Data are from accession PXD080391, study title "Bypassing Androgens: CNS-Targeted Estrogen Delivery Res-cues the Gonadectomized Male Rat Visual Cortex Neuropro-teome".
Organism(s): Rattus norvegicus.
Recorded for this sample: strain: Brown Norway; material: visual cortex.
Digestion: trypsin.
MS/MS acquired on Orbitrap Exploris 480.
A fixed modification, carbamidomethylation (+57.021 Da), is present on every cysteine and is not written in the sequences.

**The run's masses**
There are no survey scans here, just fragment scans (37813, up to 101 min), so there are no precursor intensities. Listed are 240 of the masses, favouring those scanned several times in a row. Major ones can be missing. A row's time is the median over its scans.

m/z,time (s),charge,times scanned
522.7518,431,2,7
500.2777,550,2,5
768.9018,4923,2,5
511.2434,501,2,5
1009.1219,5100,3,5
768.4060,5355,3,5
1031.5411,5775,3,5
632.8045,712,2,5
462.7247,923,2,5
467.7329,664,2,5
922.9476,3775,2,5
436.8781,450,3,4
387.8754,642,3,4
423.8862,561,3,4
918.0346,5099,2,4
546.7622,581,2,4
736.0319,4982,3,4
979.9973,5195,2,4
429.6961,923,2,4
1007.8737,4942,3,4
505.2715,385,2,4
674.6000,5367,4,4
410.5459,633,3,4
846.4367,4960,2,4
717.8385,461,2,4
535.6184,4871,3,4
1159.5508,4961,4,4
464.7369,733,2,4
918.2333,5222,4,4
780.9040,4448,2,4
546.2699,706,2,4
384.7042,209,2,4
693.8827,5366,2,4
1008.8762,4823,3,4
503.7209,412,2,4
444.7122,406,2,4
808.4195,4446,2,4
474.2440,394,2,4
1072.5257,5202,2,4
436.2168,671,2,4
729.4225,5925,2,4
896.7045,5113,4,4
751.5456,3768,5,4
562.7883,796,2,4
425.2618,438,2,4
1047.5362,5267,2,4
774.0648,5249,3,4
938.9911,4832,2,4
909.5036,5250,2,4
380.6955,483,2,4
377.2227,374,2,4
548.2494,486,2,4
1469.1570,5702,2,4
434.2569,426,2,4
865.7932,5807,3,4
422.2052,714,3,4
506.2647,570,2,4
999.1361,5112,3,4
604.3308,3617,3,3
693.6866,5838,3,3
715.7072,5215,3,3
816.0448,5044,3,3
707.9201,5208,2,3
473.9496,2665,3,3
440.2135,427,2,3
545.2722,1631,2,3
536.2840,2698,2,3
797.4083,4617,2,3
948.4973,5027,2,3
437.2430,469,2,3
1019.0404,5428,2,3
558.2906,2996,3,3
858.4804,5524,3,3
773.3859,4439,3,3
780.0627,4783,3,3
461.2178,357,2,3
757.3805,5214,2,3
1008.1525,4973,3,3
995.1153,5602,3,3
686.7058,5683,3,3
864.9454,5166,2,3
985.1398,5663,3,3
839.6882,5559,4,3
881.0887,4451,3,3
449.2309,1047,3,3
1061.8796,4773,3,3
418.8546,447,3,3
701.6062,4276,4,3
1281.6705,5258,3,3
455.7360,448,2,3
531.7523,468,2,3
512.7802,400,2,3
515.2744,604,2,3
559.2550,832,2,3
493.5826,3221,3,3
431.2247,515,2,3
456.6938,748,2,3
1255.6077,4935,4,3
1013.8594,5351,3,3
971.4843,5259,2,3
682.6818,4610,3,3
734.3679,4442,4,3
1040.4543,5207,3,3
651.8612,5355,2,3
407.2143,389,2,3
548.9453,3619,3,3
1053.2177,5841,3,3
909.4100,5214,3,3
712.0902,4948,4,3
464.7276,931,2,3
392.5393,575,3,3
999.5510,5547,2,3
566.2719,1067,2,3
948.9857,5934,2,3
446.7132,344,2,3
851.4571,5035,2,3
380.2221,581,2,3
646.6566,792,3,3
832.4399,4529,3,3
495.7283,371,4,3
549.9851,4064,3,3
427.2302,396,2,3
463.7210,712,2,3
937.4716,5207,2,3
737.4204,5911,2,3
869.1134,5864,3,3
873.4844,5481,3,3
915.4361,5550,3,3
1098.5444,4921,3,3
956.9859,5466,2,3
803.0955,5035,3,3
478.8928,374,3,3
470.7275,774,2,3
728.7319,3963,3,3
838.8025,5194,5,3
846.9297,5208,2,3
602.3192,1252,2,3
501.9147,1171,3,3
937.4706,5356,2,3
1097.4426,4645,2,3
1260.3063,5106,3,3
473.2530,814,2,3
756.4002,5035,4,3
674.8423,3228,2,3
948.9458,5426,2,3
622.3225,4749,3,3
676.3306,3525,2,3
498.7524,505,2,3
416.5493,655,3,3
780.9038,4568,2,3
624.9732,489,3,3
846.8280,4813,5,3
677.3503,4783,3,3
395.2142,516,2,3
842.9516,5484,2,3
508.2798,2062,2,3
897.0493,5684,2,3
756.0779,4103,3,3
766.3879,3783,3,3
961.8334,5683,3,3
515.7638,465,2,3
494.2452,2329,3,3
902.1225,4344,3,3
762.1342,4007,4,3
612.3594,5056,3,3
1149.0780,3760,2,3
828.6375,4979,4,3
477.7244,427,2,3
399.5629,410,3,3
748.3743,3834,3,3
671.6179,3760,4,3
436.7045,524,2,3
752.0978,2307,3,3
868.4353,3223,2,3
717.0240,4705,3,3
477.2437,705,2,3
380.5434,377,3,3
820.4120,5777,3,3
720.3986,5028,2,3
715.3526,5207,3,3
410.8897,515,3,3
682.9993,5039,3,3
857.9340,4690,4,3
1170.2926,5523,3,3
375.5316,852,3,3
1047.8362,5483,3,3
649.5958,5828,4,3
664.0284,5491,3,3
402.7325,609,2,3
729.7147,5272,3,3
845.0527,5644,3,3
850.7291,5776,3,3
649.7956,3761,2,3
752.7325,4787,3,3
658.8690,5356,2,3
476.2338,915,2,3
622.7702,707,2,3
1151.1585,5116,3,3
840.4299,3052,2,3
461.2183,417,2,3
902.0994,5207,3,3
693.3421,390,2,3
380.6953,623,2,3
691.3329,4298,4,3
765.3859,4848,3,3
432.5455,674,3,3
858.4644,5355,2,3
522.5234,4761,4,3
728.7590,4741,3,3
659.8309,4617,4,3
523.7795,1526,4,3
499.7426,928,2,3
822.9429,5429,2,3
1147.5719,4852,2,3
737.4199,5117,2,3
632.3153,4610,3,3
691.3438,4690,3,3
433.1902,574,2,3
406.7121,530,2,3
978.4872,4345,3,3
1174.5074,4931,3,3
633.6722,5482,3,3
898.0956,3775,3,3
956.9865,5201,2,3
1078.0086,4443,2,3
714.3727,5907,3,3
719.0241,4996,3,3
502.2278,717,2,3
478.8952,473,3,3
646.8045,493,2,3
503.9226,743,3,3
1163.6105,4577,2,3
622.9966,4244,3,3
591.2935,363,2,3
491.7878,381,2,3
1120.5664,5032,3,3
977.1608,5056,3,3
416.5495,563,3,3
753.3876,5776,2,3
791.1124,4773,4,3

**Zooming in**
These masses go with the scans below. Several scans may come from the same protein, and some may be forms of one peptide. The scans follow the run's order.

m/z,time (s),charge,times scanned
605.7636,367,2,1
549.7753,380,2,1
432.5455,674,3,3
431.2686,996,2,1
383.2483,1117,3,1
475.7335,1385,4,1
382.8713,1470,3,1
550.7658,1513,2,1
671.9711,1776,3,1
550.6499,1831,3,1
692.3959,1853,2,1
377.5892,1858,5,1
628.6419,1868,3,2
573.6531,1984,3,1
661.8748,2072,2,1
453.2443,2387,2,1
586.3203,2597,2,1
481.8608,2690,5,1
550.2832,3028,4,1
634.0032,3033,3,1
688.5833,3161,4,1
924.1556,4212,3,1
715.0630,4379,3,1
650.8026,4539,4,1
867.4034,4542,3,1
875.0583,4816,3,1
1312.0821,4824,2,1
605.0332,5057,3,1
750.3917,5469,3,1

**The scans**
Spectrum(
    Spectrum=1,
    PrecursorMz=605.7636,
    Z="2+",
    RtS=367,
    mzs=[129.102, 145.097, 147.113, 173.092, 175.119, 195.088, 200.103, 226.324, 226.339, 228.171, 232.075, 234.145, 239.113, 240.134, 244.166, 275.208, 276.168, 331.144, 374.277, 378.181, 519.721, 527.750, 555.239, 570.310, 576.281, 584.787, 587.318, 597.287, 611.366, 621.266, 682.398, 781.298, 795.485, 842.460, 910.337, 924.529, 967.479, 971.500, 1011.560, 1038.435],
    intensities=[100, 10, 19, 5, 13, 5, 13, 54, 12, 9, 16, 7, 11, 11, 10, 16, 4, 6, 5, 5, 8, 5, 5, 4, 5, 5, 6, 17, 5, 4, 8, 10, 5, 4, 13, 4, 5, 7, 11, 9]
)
Ion assignments:
147.113  y1+ +K
378.181  y3+ +CA
621.266  y6+ +GAD
781.298  y7+ +C
910.337  y8+ +E
1038.435  y9+ +K
519.721  y9++
555.239  y10++ +A
173.092  b2+ +TA
129.102  y1-H2O+
145.097  a2+
Leading candidate: TAKECGADCAK
Confidence: 99%

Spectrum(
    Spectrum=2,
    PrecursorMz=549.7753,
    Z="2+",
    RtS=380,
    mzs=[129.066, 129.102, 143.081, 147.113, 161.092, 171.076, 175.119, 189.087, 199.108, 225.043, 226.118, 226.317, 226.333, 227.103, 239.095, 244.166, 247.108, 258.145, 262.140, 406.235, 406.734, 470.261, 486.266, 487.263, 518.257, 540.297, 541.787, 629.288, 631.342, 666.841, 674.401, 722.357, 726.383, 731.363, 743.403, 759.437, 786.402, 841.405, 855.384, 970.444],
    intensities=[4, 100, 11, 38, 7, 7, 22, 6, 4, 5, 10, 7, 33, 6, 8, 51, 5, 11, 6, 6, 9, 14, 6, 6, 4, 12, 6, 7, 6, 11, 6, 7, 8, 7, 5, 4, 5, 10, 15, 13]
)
Ion assignments:
147.113  y1+ +K
244.166  y2+ +P
470.261  y4+ +PE
726.383  y6+ +QQ
841.405  y7+ +D
970.444  y8+ +E
258.145  b2+ +KE
629.288  b5+ +DQQ
855.384  b7+ +PE
129.102  y1-H2O+
Leading candidate: KEDQQPEPK
Confidence: 99%

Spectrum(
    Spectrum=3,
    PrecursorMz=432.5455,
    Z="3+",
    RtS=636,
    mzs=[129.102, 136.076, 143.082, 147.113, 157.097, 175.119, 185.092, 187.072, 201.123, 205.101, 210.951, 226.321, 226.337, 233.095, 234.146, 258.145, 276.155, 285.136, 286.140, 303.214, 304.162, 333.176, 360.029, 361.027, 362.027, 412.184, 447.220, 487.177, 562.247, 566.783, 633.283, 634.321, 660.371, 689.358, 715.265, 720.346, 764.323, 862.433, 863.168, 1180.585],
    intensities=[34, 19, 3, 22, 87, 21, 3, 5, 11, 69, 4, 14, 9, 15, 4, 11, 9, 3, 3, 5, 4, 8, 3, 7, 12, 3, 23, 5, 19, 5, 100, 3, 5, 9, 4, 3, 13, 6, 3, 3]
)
Ion assignments:
175.119  y1+ +R
689.358  y6+
566.783  y10++
136.076  imm Y
Leading candidate: YGEEKPSKSDR
Confidence: 90%
Looks chimeric with: TMADGNEK (2+), giving y1+ 147.113, b2+ 233.095, y2+ 276.155, y4+ 447.220, y5+ 562.247, y6+ 633.283, y7+ 764.323

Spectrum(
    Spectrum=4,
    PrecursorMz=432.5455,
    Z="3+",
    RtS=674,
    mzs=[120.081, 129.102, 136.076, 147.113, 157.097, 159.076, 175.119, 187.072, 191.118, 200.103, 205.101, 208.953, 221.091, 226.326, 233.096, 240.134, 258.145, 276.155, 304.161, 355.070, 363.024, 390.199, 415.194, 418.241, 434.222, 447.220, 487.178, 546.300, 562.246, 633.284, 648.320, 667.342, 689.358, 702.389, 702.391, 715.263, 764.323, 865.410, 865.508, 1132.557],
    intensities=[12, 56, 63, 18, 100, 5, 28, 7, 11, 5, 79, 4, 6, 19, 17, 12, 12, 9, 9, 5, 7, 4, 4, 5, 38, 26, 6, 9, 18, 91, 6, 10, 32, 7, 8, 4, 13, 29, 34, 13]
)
Ion assignments:
175.119  y1+ +R
689.358  y6+
1132.557  y10+
221.091  b2+ +YG
136.076  imm Y
Leading candidate: YGEEKPSKSDR
Confidence: 90%
Looks chimeric with: TMADGNEK (2+), giving y1+ 147.113, b2+ 233.096, y2+ 276.155, y3+ 390.199, y4+ 447.220, y5+ 562.246, y6+ 633.284, y7+ 764.323

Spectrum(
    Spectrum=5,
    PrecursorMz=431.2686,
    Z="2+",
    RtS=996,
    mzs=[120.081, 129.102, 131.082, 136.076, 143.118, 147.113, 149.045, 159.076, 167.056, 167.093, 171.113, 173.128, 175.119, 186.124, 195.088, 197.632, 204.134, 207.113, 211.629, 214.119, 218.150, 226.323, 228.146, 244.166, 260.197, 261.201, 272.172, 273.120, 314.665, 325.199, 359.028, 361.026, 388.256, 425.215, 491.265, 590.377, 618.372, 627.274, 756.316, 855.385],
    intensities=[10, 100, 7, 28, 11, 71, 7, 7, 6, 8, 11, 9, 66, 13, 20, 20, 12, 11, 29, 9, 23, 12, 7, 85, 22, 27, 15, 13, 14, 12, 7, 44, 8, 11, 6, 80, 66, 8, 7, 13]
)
Ion assignments:
147.113  y1+ +K
244.166  y2+ +P
228.146  b2+ +RA
325.199  b3+ +P
211.629  b4++ +P
618.372  b6+ +PV
129.102  y1-H2O+
590.377  a6+
Leading candidate: RAPPPVPK
Confidence: 75%
Looks chimeric with: IGHKVESDSYR (3+), giving b2+ 171.113, y1+ 175.119, y3+ 425.215, y5+ 627.274, y6+ 756.316, y7+ 855.385

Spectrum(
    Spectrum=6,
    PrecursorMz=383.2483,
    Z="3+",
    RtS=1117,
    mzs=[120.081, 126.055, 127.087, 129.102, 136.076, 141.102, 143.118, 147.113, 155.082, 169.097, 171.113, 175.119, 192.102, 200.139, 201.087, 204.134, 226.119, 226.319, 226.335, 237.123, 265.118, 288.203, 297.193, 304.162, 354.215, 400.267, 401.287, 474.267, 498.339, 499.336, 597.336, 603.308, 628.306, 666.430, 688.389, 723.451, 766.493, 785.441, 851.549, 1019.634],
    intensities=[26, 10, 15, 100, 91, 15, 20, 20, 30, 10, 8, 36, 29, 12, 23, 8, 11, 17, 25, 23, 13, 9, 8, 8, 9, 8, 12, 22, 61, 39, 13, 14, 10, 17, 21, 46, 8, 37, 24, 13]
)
Ion assignments:
175.119  y1+ +R
288.203  y2+ +I
401.287  y3+ +L
498.339  y4+ +P
666.430  y6+ +PA
723.451  y7+ +G
851.549  y8+ +K
1019.634  y10+ +PA
297.193  b3+ +KPA
226.119  internal GPA
354.215  internal PAKG
Leading candidate: KPAKGPAPLIR
Confidence: 99%

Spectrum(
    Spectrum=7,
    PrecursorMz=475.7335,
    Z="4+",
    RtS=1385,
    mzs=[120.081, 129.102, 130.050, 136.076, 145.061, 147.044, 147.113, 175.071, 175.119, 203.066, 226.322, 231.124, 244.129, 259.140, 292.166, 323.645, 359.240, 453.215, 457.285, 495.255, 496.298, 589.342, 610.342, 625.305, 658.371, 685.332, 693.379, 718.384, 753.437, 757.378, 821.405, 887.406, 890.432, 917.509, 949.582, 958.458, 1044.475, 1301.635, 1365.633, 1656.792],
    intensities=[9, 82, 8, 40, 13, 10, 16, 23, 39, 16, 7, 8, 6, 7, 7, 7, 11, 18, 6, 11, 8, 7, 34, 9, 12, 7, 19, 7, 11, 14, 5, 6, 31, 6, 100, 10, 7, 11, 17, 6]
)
Ion assignments:
175.119  y1+ +R
359.240  y3+ +AI
496.298  y4+ +H
610.342  y6+ +GG
757.378  y7+ +M(ox)
1365.633  y13+
1656.792  y15+ +YK
145.061  b2+ +SG
244.129  b3+ +V
1044.475  b10+
693.379  y7-CH4SO+
1301.635  y13-CH4SO+
259.140  b5-H2O++
136.076  imm Y
Leading candidate: SGVYKHEAGDVM(ox)GGHAIR
Confidence: 99%

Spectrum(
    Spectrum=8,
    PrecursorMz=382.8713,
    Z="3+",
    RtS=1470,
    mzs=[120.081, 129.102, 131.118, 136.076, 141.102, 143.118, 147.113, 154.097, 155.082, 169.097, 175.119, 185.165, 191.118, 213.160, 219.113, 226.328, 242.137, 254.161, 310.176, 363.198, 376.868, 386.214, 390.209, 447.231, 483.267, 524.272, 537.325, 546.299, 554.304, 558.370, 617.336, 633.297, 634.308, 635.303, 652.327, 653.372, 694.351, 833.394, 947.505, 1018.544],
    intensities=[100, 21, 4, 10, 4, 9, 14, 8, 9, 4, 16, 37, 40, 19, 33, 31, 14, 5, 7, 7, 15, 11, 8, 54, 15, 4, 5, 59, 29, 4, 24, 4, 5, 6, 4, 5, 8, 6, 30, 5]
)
Ion assignments:
175.119  y1+ +R
363.198  y3+ +ST
694.351  y6+ +PSF
947.505  y8+ +PR
1018.544  y9+ +A
376.868  parent-H2O+++
120.081  imm F
Leading candidate: QAPRPSFSTR
Confidence: 99%
Looks chimeric with: IVAPPGGR (2+), giving b2+ 213.160, y4+ 386.214, y5+ 483.267, y6+ 554.304, y7+ 653.372

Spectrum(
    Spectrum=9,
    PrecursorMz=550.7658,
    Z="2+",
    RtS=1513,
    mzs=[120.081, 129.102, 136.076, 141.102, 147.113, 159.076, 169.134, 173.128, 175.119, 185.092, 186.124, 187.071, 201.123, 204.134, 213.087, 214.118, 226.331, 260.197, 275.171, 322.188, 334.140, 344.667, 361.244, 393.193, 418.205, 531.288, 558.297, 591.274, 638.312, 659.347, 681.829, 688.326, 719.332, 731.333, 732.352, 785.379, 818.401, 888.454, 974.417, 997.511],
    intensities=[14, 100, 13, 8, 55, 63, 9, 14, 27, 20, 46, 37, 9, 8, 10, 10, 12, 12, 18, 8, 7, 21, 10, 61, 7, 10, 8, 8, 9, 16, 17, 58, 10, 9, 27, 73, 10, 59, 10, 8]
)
Ion assignments:
175.119  y1+ +R
591.274  y5+
688.326  y6+ +P
344.667  y6++
785.379  y7+ +P
393.193  y7++
201.123  b2+ +LS
173.128  a2+
Leading candidate: LSDPPEETGR
Confidence: 99%

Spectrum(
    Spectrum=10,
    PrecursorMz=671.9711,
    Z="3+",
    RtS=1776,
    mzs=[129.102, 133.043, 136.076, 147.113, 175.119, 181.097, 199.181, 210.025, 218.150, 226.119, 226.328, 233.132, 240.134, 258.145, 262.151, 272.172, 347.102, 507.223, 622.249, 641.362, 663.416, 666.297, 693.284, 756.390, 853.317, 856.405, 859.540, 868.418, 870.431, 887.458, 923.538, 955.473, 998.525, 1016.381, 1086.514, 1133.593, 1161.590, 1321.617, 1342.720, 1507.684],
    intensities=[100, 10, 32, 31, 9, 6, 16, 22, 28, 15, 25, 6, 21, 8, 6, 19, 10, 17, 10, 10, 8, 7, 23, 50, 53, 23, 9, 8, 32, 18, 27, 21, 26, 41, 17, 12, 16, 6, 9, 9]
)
Ion assignments:
147.113  y1+ +K
218.150  y2+ +A
507.223  y4+ +CE
622.249  y5+ +D
693.284  y6+ +A
853.317  y7+ +C
1016.381  y8+ +Y
641.362  b5+
756.390  b6+ +D
870.431  b7+ +N
998.525  b8+ +K
1161.590  b9+ +Y
1321.617  b10+ +C
1507.684  b12+ +AD
129.102  y1-H2O+
199.181  a2+
1133.593  a9+
666.297  parent-NH3+++
347.102  internal CAD
133.043  imm C(cam)
136.076  imm Y
Leading candidate: LLREEDNKYCADCEAK
Confidence: 99%

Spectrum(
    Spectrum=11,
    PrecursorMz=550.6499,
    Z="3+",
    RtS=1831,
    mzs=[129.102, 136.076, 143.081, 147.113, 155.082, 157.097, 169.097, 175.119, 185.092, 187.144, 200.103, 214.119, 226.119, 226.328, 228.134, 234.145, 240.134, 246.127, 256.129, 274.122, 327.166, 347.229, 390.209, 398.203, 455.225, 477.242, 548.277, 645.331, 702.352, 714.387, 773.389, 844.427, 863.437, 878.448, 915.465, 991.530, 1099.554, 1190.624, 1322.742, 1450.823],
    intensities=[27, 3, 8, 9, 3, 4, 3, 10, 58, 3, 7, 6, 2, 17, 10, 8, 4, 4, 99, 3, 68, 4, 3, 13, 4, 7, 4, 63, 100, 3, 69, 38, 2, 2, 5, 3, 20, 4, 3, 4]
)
Ion assignments:
147.113  y1+ +K
234.145  y2+ +S
347.229  y3+ +L
1322.742  y11+
1450.823  y12+ +K
200.103  b2+ +AQ
1190.624  b10+
129.102  y1-H2O+
398.203  b7-NH3++
Leading candidate: AQKLNEQHQLILSK
Confidence: 90%

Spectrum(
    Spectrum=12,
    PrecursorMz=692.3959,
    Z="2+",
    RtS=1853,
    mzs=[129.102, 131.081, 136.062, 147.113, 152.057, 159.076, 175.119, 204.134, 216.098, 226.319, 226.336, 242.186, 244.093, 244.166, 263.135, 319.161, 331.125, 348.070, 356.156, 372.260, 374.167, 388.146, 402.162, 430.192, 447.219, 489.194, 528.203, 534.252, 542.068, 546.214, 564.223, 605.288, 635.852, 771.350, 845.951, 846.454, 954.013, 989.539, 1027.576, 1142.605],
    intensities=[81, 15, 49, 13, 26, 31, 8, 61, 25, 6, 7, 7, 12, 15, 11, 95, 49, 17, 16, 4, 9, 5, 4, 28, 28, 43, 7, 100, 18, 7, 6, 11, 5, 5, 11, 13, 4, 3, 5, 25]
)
Ion assignments:
147.113  y1+ +K
244.166  y2+ +P
1027.576  y9+
129.102  y1-H2O+
Leading candidate: KEVINEVEKAPK
Confidence: 90%

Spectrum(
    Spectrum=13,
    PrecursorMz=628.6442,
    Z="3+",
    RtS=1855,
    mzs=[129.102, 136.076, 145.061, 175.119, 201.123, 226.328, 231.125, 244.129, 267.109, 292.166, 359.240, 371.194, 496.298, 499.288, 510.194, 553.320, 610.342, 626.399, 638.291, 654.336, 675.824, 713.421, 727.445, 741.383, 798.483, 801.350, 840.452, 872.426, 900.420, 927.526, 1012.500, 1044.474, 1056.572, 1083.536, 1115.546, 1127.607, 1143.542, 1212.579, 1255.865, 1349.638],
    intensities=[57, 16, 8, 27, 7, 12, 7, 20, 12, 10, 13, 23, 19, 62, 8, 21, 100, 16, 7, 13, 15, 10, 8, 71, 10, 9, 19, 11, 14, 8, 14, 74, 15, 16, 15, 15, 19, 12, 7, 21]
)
Relative to scan 7, this peptide measures about 15.99 Da lighter. The peaks in common include scan 7's b2+, b3+, b10+, y1+, y3+, y4+ and y6+. Shifted by that mass: scan 7's y7+ to 741.383, y13+ to 1349.638.
Ion assignments:
175.119  y1+ +R
359.240  y3+ +AI
496.298  y4+ +H
553.320  y5+ +G
610.342  y6+ +G
741.383  y7+ +M
371.194  y7++
840.452  y8+ +V
1012.500  y10+ +GD
1083.536  y11+ +A
1212.579  y12+ +E
1349.638  y13+ +H
145.061  b2+ +SG
244.129  b3+ +V
872.426  b8+
1044.474  b10+ +GD
1143.542  b11+ +V
654.336  b6-H2O+
1115.546  a11+
267.109  internal HE
292.166  internal YK
136.076  imm Y
Leading candidate: SGVYKHEAGDVMGGHAIR
Confidence: 99%
Looks chimeric with: KAEEATPVAALR (2+), giving y6+ 626.399, y7+ 727.445, y8+ 798.483, y9+ 927.526, y10+ 1056.572, y11+ 1127.607

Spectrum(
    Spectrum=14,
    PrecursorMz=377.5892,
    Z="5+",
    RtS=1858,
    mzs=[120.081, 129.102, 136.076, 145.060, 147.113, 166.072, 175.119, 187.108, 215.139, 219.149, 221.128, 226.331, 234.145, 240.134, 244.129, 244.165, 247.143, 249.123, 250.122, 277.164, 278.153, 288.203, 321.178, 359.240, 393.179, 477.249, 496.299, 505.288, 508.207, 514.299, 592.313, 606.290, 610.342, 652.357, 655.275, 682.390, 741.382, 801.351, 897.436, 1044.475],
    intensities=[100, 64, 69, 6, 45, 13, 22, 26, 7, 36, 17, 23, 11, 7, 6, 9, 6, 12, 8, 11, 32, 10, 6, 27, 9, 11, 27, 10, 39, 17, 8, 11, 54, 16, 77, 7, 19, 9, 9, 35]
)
Same neutral mass as scan 13, at another charge and at about the same time. Recurring here: scan 13's b2+, b3+, b10+, y1+, y3+, y4+, y6+ and y7+.
Ion assignments:
175.119  y1+ +R
288.203  y2+ +I
359.240  y3+ +A
496.299  y4+ +H
277.164  y5++ +G
610.342  y6+ +G
741.382  y7+ +M
145.060  b2+ +SG
244.129  b3+ +V
1044.475  b10+
136.076  imm Y
Leading candidate: SGVYKHEAGDVMGGHAIR
Confidence: 99%

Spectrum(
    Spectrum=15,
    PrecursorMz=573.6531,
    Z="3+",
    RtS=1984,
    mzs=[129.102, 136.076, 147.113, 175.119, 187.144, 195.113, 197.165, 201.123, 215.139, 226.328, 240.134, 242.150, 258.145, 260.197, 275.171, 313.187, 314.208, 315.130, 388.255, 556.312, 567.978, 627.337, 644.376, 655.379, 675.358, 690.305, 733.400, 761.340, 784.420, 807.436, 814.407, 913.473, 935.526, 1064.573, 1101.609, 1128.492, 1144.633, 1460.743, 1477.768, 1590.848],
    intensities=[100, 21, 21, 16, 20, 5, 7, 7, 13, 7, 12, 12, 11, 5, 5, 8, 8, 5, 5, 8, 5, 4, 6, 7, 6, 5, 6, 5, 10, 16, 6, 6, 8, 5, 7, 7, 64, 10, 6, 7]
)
Ion assignments:
147.113  y1+ +K
275.171  y2+ +Q
388.255  y3+ +L
644.376  y5+ +QQ
807.436  y6+ +Y
935.526  y7+ +K
1064.573  y8+ +E
675.358  y11++ +GEV
1477.768  y12+ +Q
1590.848  y13+ +L
556.312  b5+
655.379  b6+ +V
784.420  b7+ +E
129.102  y1-H2O+
258.145  y2-NH3+
1460.743  y12-NH3+
567.978  parent-NH3+++
315.130  internal QGE
136.076  imm Y
Leading candidate: KLQGEVEKYQQLQK
Confidence: 99%

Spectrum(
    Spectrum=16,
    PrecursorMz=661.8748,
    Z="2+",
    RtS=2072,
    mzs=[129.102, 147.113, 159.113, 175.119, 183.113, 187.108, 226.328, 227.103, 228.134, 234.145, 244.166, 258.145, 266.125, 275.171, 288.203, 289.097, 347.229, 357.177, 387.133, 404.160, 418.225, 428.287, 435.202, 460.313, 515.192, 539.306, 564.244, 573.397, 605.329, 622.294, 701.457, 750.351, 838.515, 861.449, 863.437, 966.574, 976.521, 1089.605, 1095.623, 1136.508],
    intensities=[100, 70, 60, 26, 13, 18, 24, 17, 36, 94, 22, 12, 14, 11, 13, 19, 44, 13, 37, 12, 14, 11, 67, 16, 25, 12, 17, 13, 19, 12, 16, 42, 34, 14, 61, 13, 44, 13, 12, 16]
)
Relative to scan 11, the neutral mass is about 327.19 Da lighter. Shared peaks include scan 11's y1+, y2+ and y3+. Shifted by that mass: scan 11's b10+ to 863.437 (b7+ here).
Ion assignments:
147.113  y1+ +K
234.145  y2+ +S
347.229  y3+ +L
460.313  y4+ +I
573.397  y5+ +L
701.457  y6+ +Q
838.515  y7+ +H
966.574  y8+ +Q
1095.623  y9+ +E
605.329  y10++ +N
228.134  b2+ +LN
357.177  b3+ +E
622.294  b5+ +QH
750.351  b6+ +Q
863.437  b7+ +L
976.521  b8+ +I
1089.605  b9+ +L
129.102  y1-H2O+
539.306  y9-H2O++
266.125  internal QH
Leading candidate: LNEQHQLILSK
Confidence: 99%

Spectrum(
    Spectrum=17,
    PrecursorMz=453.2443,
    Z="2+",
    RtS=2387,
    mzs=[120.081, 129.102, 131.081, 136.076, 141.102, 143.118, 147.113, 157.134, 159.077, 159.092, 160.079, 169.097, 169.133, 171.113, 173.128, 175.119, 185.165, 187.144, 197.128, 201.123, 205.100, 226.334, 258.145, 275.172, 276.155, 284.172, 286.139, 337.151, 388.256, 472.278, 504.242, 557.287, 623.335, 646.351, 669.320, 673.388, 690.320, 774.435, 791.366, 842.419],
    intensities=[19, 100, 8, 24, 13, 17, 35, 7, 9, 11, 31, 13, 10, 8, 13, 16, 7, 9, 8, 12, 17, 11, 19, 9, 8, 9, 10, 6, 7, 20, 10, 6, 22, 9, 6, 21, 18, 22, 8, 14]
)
Ion assignments:
147.113  y1+ +K
275.172  y2+ +Q
388.256  y3+ +L
673.388  y6+ +GLD
774.435  y7+ +T
129.102  y1-H2O+
258.145  y2-NH3+
205.100  a2+
286.139  internal GLD
Leading candidate: MTGLDLQK
Confidence: 90%

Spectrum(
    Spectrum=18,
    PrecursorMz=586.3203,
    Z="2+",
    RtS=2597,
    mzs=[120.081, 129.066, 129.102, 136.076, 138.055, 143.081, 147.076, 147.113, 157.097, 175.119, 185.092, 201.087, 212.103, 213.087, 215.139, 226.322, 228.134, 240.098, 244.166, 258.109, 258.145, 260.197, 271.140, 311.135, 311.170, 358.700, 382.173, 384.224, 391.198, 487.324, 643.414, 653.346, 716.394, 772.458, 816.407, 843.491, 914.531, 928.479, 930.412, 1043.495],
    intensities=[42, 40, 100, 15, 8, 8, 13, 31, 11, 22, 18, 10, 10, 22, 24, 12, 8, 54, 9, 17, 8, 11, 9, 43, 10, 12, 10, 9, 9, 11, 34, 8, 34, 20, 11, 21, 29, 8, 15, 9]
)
Ion assignments:
147.113  y1+ +K
260.197  y2+ +I
487.324  y4+ +NL
643.414  y6+ +GV
772.458  y7+ +E
843.491  y8+ +A
914.531  y9+ +A
258.109  b2+ +EQ
129.102  y1-H2O+
240.098  b2-H2O+
311.135  b3-H2O+
382.173  b4-H2O+
271.140  internal QAA
384.224  internal GVNL
Leading candidate: EQAAEGVNLIK
Confidence: 99%

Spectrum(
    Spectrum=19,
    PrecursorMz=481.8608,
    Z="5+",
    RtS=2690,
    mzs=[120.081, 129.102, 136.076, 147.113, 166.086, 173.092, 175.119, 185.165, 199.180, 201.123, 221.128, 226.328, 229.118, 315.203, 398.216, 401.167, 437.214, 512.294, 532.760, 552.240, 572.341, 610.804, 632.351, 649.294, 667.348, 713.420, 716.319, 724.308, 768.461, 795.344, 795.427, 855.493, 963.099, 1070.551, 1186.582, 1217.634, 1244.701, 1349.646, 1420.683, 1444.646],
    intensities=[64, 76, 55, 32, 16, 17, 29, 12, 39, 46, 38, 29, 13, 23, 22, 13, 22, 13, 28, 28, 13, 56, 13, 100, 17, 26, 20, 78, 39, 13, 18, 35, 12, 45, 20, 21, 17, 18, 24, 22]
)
Ion assignments:
147.113  y1+ +K
315.203  y3+ +PA
572.341  y5+ +KE
768.461  y7+ +PV
855.493  y8+ +S
129.102  y1-H2O+
201.123  y2-NH3+
1186.582  b10-NH3+
1349.646  b11-NH3+
1420.683  b12-NH3+
136.076  imm Y
Leading candidate: QQPHQMRPSLYALSPVKEPAK
Confidence: 90%
Looks chimeric with: RYTMGDAPDFDR (3+), giving y1+ 175.119, y3+ 437.214, y4+ 552.240, y5+ 649.294, b6+ 724.308, b7+ 795.344

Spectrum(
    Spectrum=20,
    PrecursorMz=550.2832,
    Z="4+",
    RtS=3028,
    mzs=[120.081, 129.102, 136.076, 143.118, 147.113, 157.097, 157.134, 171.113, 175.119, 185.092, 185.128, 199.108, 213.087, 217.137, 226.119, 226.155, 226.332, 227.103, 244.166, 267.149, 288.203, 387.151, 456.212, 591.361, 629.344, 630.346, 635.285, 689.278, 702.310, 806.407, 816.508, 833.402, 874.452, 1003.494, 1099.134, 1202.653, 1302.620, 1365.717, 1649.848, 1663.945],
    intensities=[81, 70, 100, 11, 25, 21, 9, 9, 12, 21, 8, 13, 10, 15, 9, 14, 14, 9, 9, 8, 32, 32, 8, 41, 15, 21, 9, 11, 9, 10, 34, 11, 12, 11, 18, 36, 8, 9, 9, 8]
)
Ion assignments:
147.113  y1+ +K
591.361  y5+
816.508  y7+ +PK
1202.653  y11+
1365.717  y12+ +Y
185.092  b2+ +SP
833.402  b8+
129.102  y1-H2O+
1649.848  y15-NH3+
702.310  b7-H2O+
157.097  a2+
387.151  internal PSSD
136.076  imm Y
Leading candidate: SPPSYSTLYPSSDPKPPHLK
Confidence: 90%

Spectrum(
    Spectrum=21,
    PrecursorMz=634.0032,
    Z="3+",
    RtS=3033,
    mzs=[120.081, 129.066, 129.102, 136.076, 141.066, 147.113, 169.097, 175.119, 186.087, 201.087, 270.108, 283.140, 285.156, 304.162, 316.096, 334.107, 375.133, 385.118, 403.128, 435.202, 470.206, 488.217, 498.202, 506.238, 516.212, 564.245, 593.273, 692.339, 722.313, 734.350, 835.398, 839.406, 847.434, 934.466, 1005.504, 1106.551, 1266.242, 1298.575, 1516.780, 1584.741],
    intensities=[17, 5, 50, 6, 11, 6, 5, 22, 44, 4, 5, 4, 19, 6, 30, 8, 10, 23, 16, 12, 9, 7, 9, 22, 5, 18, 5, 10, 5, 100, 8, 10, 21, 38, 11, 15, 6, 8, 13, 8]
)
Ion assignments:
175.119  y1+ +R
593.273  y5+
722.313  y6+ +E
835.398  y7+ +L
1005.504  y9+ +GI
1106.551  y10+ +T
1516.780  y14+
186.087  b2+ +GQ
285.156  b3+ +V
283.140  internal PAN
Leading candidate: GQVVPANKTGILEESMAR
Confidence: 99%
Looks chimeric with: EGM(ox)SIVEAMER (2+), giving y2+ 304.162, b3+ 334.107, y3+ 435.202, y4+ 506.238, y6+ 734.350, y7+ 847.434, y8+ 934.466

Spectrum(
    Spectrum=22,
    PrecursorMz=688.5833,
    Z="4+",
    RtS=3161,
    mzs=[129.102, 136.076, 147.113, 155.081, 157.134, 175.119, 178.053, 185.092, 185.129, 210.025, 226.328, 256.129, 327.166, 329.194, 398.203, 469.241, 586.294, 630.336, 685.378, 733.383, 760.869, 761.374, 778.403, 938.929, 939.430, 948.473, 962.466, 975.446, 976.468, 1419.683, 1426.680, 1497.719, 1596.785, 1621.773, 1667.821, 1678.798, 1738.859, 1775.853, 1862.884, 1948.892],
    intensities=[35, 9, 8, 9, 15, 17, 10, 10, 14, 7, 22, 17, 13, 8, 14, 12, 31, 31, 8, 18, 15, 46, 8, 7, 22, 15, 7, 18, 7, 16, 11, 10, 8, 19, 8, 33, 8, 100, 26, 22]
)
Ion assignments:
175.119  y1+ +R
962.466  y8+
760.869  y13++
1621.773  y14+ +T
1678.798  y15+ +G
1775.853  y16+ +P
1862.884  y17+ +S
329.194  b3+ +TAR
630.336  b6+ +PFG
761.374  b7+ +M
976.468  b9+ +QS
155.081  b2-H2O+
733.383  a7+
948.473  a9+
185.092  internal SP
256.129  internal PGT
Leading candidate: TARPFGMQSPGTTSQIEQSPMMGRR
Confidence: 90%

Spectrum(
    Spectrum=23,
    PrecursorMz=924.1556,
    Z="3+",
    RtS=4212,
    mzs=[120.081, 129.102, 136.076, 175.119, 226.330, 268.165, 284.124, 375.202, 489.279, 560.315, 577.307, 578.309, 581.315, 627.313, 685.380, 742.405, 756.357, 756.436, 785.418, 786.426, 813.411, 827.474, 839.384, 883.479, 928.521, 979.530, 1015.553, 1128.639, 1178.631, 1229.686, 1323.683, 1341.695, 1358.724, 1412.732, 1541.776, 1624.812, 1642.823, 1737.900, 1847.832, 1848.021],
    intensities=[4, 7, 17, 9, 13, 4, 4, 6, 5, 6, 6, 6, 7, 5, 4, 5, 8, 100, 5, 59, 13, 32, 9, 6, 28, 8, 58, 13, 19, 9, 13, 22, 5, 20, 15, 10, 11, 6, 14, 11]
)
Ion assignments:
175.119  y1+ +R
489.279  y4+ +SQV
560.315  y5+ +A
756.436  y7+ +PV
827.474  y8+ +A
928.521  y9+ +T
1015.553  y10+ +S
1128.639  y11+ +L
1229.686  y12+ +T
1358.724  y13+ +E
685.380  b6+
786.426  b7+ +T
883.479  b8+ +P
1178.631  b11+ +PPT
1341.695  b12+ +Y
1412.732  b13+ +A
1541.776  b14+ +E
1642.823  b15+ +T
1323.683  b12-H2O+
1624.812  b15-H2O+
1737.900  b16-H2O+
268.165  internal PLG
627.313  internal PPPTYA
120.081  imm F
136.076  imm Y
Leading candidate: RPLGNFTPPPTYAETLSTAPVASQVR
Confidence: 99%

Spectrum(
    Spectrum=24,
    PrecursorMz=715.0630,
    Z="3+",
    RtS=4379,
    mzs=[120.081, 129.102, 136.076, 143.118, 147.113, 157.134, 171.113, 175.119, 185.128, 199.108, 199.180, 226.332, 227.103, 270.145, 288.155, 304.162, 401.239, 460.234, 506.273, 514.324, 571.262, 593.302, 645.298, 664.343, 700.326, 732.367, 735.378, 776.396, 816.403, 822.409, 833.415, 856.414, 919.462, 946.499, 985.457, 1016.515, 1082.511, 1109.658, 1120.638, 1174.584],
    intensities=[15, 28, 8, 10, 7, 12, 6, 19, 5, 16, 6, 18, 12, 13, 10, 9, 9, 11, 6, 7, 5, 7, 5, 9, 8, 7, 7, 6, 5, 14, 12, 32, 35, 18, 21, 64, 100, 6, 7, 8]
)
Ion assignments:
175.119  y1+ +R
506.273  y4+ +PFS
593.302  y5+ +S
664.343  y6+ +A
735.378  y7+ +A
822.409  y8+ +S
919.462  y9+ +P
460.234  y9++
1016.515  y10+ +P
1174.584  y12+ +SA
288.155  b3+ +SSI
401.239  b4+ +L
514.324  b5+ +L
270.145  b3-H2O+
1109.658  b11-H2O+
120.081  imm F
Leading candidate: SSILLIDKVSAPPSAASPFSR
Confidence: 99%

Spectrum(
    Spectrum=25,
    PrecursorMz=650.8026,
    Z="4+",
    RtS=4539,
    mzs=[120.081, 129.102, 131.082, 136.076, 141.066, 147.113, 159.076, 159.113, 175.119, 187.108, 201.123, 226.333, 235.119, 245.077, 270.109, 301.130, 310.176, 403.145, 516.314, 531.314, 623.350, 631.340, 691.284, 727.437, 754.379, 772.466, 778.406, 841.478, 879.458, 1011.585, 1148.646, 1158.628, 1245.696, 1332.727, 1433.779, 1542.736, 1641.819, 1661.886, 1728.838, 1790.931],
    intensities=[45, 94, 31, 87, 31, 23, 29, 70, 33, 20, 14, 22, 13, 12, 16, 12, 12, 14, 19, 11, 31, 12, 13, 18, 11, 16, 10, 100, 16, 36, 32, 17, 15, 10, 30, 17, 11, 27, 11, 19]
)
Ion assignments:
147.113  y1+ +K
310.176  y2+ +Y
754.379  y6+
1542.736  y13+
1728.838  y15+ +SV
301.130  b2+ +HY
129.102  y1-H2O+
691.284  b6-H2O+
136.076  imm Y
Leading candidate: HYGYTSYSVSDSEKEIMAEIYK
Confidence: 90%
Looks chimeric with: GTEDITSPHGIPLDLLDR (3+), giving b2+ 159.076, y1+ 175.119, b4+ 403.145, y4+ 516.314, y5+ 631.340, y7+ 841.478, y9+ 1011.585, y10+ 1148.646, y11+ 1245.696, y12+ 1332.727, y13+ 1433.779, y15+ 1661.886, y16+ 1790.931

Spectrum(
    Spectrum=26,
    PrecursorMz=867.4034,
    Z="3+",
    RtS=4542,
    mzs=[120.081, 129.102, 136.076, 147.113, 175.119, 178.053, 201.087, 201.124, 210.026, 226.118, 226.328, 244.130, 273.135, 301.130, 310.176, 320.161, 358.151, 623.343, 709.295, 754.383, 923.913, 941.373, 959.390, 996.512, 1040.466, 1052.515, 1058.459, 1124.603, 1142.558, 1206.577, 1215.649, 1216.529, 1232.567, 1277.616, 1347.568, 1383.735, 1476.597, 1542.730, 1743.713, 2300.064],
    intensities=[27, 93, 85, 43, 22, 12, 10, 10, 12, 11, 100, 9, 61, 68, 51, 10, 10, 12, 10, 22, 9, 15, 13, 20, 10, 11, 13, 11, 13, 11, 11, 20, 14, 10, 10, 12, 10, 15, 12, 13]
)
Same neutral mass as scan 25, at another charge and at about the same time. Recurring here: that scan's b2+, y1+, y2+, y6+ and y13+.
Ion assignments:
147.113  y1+ +K
310.176  y2+ +Y
623.343  y5+ +AEI
754.383  y6+ +M
996.512  y8+ +EI
1124.603  y9+ +K
1542.730  y13+
2300.064  y20+
301.130  b2+ +HY
358.151  b3+ +G
709.295  b6+ +YTS
959.390  b8+ +YS
1058.459  b9+ +V
1476.597  b13+
923.913  b16++ +KEI
129.102  y1-H2O+
941.373  b8-H2O+
273.135  a2+
201.087  internal AE
136.076  imm Y
Leading candidate: HYGYTSYSVSDSEKEIMAEIYK
Confidence: 99%

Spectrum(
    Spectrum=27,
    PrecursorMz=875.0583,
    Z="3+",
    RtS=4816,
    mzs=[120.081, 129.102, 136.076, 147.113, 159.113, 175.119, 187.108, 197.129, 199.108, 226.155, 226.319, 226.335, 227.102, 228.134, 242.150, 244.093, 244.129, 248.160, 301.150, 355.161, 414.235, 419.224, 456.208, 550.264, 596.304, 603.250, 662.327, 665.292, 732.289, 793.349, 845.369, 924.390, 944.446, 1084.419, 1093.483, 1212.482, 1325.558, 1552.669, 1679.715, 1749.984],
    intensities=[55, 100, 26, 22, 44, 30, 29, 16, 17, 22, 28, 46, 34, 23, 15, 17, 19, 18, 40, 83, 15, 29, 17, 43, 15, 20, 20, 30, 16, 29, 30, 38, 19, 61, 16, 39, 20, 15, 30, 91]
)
Ion assignments:
147.113  y1+ +K
248.160  y2+ +T
419.224  y4+ +GN
550.264  y5+ +M
665.292  y6+ +D
793.349  y7+ +Q
924.390  y8+ +M
1084.419  y9+ +C
1212.482  y10+ +Q
1325.558  y11+ +I
1679.715  y14+ +PEQ
187.108  b2+ +SV
301.150  b3+ +N
414.235  b4+ +L
944.446  b8+
129.102  y1-H2O+
159.113  a2+
355.161  internal PEQ
456.208  internal TPEQ
596.304  internal PEQIQ
Leading candidate: SVNLDQWTPEQIQCMQDMGNTK
Confidence: 99%

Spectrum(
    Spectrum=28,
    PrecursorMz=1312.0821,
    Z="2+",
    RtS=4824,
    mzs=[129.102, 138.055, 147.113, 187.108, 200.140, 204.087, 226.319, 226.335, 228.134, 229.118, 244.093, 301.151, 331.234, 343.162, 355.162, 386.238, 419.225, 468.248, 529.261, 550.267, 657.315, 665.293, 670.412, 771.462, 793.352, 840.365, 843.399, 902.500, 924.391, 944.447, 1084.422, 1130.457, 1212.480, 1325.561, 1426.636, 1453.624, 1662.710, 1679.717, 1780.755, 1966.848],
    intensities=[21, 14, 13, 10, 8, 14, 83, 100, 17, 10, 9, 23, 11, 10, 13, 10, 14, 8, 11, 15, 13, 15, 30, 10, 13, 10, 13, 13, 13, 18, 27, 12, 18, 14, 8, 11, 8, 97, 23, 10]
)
Same neutral mass as scan 27, at another charge and at about the same time. Recurring here: that scan's y5+, y6+, y7+, y8+, y9+, y10+, y11+ and y14+.
Ion assignments:
147.113  y1+ +K
419.225  y4+ +GNT
550.267  y5+ +M
665.293  y6+ +D
793.352  y7+ +Q
924.391  y8+ +M
1084.422  y9+ +C
1212.480  y10+ +Q
1325.561  y11+ +I
1453.624  y12+ +Q
1679.717  y14+ +PE
840.365  y14++
1780.755  y15+ +T
1966.848  y16+ +W
187.108  b2+ +SV
301.151  b3+ +N
529.261  b5+ +LD
657.315  b6+ +Q
843.399  b7+ +W
944.447  b8+ +T
129.102  y1-H2O+
200.140  internal NL-CO
228.134  internal NL
229.118  internal LD
244.093  internal DQ
343.162  internal NLD
355.162  internal PEQ
468.248  internal PEQI
Leading candidate: SVNLDQWTPEQIQCMQDMGNTK
Confidence: 99%

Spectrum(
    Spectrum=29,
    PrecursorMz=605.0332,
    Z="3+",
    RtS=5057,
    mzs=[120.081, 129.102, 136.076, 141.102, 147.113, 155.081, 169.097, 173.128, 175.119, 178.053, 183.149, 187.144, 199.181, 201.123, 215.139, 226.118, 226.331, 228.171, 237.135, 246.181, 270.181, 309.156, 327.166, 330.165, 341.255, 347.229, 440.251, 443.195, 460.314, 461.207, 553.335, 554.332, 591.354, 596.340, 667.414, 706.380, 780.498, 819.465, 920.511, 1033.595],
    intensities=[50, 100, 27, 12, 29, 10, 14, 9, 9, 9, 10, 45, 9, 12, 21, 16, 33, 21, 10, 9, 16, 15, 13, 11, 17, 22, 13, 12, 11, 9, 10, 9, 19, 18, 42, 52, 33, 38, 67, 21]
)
Ion assignments:
147.113  y1+ +K
246.181  y2+ +V
347.229  y3+ +T
460.314  y4+ +L
591.354  y5+ +M
706.380  y6+ +D
819.465  y7+ +L
920.511  y8+ +T
1033.595  y9+ +L
228.171  b2+ +VK
341.255  b3+ +I
667.414  b7+
780.498  b8+ +I
129.102  y1-H2O+
141.102  internal PA-CO
169.097  internal PA
173.128  internal TV-CO
187.144  internal TI-CO
201.123  internal TV
215.139  internal TI
226.118  internal PAG
327.166  internal PAGT
330.165  internal TLD
440.251  internal PAGTI
461.207  internal TLDM
553.335  internal PAGTIL
Leading candidate: VKIPAGTILTLDMLTVK
Confidence: 99%

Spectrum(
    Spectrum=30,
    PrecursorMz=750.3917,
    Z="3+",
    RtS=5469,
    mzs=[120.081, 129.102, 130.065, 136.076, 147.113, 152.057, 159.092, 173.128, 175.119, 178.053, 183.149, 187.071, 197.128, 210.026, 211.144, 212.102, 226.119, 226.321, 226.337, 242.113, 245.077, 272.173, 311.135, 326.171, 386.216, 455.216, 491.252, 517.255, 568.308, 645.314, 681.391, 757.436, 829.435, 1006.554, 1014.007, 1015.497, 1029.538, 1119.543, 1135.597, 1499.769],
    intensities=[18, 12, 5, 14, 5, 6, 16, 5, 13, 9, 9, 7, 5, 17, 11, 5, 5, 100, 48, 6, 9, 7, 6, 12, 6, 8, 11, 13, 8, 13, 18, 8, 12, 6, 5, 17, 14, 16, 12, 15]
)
Ion assignments:
175.119  y1+ +R
272.173  y2+ +P
386.216  y3+ +N
517.255  y4+ +M
645.314  y5+ +Q
829.435  y7+ +AL
1015.497  y9+ +GE
211.144  b2+ +IP
568.308  b6+
681.391  b7+ +I
1006.554  b10+ +PLD
1135.597  b11+ +E
183.149  a2+
242.113  internal PGS
326.171  internal PLD
455.216  internal PLDE
Leading candidate: IPGSVNIPLDEVGEALQMNPR
Confidence: 99%

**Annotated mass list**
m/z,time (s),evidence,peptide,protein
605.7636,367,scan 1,TAKECGADCAK,Nans
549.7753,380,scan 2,KEDQQPEPK,Smap1
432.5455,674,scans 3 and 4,YGEEKPSKSDR,Tstd3
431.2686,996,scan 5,RAPPPVPK (uncertain),"Dlgap1, if the peptide is right"
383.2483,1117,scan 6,KPAKGPAPLIR,Dlgap1
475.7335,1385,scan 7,SGVYKHEAGDVM(ox)GGHAIR,Ctsb
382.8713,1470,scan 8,QAPRPSFSTR,Synpo
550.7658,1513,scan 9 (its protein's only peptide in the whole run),LSDPPEETGR,Cmc2 (rests on one peptide)
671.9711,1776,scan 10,LLREEDNKYCADCEAK,Smap1
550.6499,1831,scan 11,AQKLNEQHQLILSK,Smap1
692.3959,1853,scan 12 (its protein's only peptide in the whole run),KEVINEVEKAPK,Slk (rests on one peptide)
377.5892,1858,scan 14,SGVYKHEAGDVMGGHAIR,Ctsb
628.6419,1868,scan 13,SGVYKHEAGDVMGGHAIR,Ctsb
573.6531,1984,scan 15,KLQGEVEKYQQLQK,Pfdn6
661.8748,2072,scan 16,LNEQHQLILSK,Smap1
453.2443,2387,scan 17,MTGLDLQK,Mrps22
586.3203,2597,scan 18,EQAAEGVNLIK,Mrps22
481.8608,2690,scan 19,QQPHQMRPSLYALSPVKEPAK,Synpo
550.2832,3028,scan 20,SPPSYSTLYPSSDPKPPHLK,Synpo
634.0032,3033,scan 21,GQVVPANKTGILEESMAR,Synpo
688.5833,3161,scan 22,TARPFGMQSPGTTSQIEQSPMMGRR,Synpo
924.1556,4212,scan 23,RPLGNFTPPPTYAETLSTAPVASQVR,Synpo
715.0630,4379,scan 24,SSILLIDKVSAPPSAASPFSR,Synpo
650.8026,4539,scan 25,HYGYTSYSVSDSEKEIMAEIYK,Ctsb
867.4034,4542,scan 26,HYGYTSYSVSDSEKEIMAEIYK,Ctsb
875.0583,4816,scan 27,SVNLDQWTPEQIQCMQDMGNTK,Smap1
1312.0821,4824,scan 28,SVNLDQWTPEQIQCMQDMGNTK,Smap1
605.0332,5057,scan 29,VKIPAGTILTLDMLTVK,Nans
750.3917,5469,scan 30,IPGSVNIPLDEVGEALQMNPR,Tstd3

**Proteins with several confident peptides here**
- Scans 1 and 29: 2 peptides of N-acetylneuraminate-9-phosphate synthase (Nans, A0A8I6GKW3). These scans cover residues 42-52 and 299-315 of its 363 residues.
- Scans 2, 10, 11, 16, 27 and 28: 5 peptides of Small ArfGAP 1 (Smap1, A0ABK0L9X6). These scans cover residues 112-141, 174-195 and 298-306 of its 569 residues.
- Scans 3, 4 and 30: 2 peptides of Thiosulfate sulfurtransferase like domain containing 3 (Tstd3, A0ABK0LHM8). These scans cover residues 74-94 and 100-110 of its 174 residues.
- Scans 7, 13, 14, 25 and 26: 2 peptides of Cathepsin B (Ctsb, P00787). These scans cover residues 224-245 and 264-281 of its 339 residues.
- Scans 8, 19, 20, 21, 22, 23 and 24: 7 peptides of Synaptopodin (Synpo, Q9Z327). These scans cover residues 385-405, 472-496, 543-606, 794-814 and 906-915 of its 931 residues.
- Scans 17 and 18: 2 peptides of Mitochondrial ribosomal protein S22 (Mrps22, Q0D2L2). These scans cover residues 81-88 and 318-328 of its 359 residues.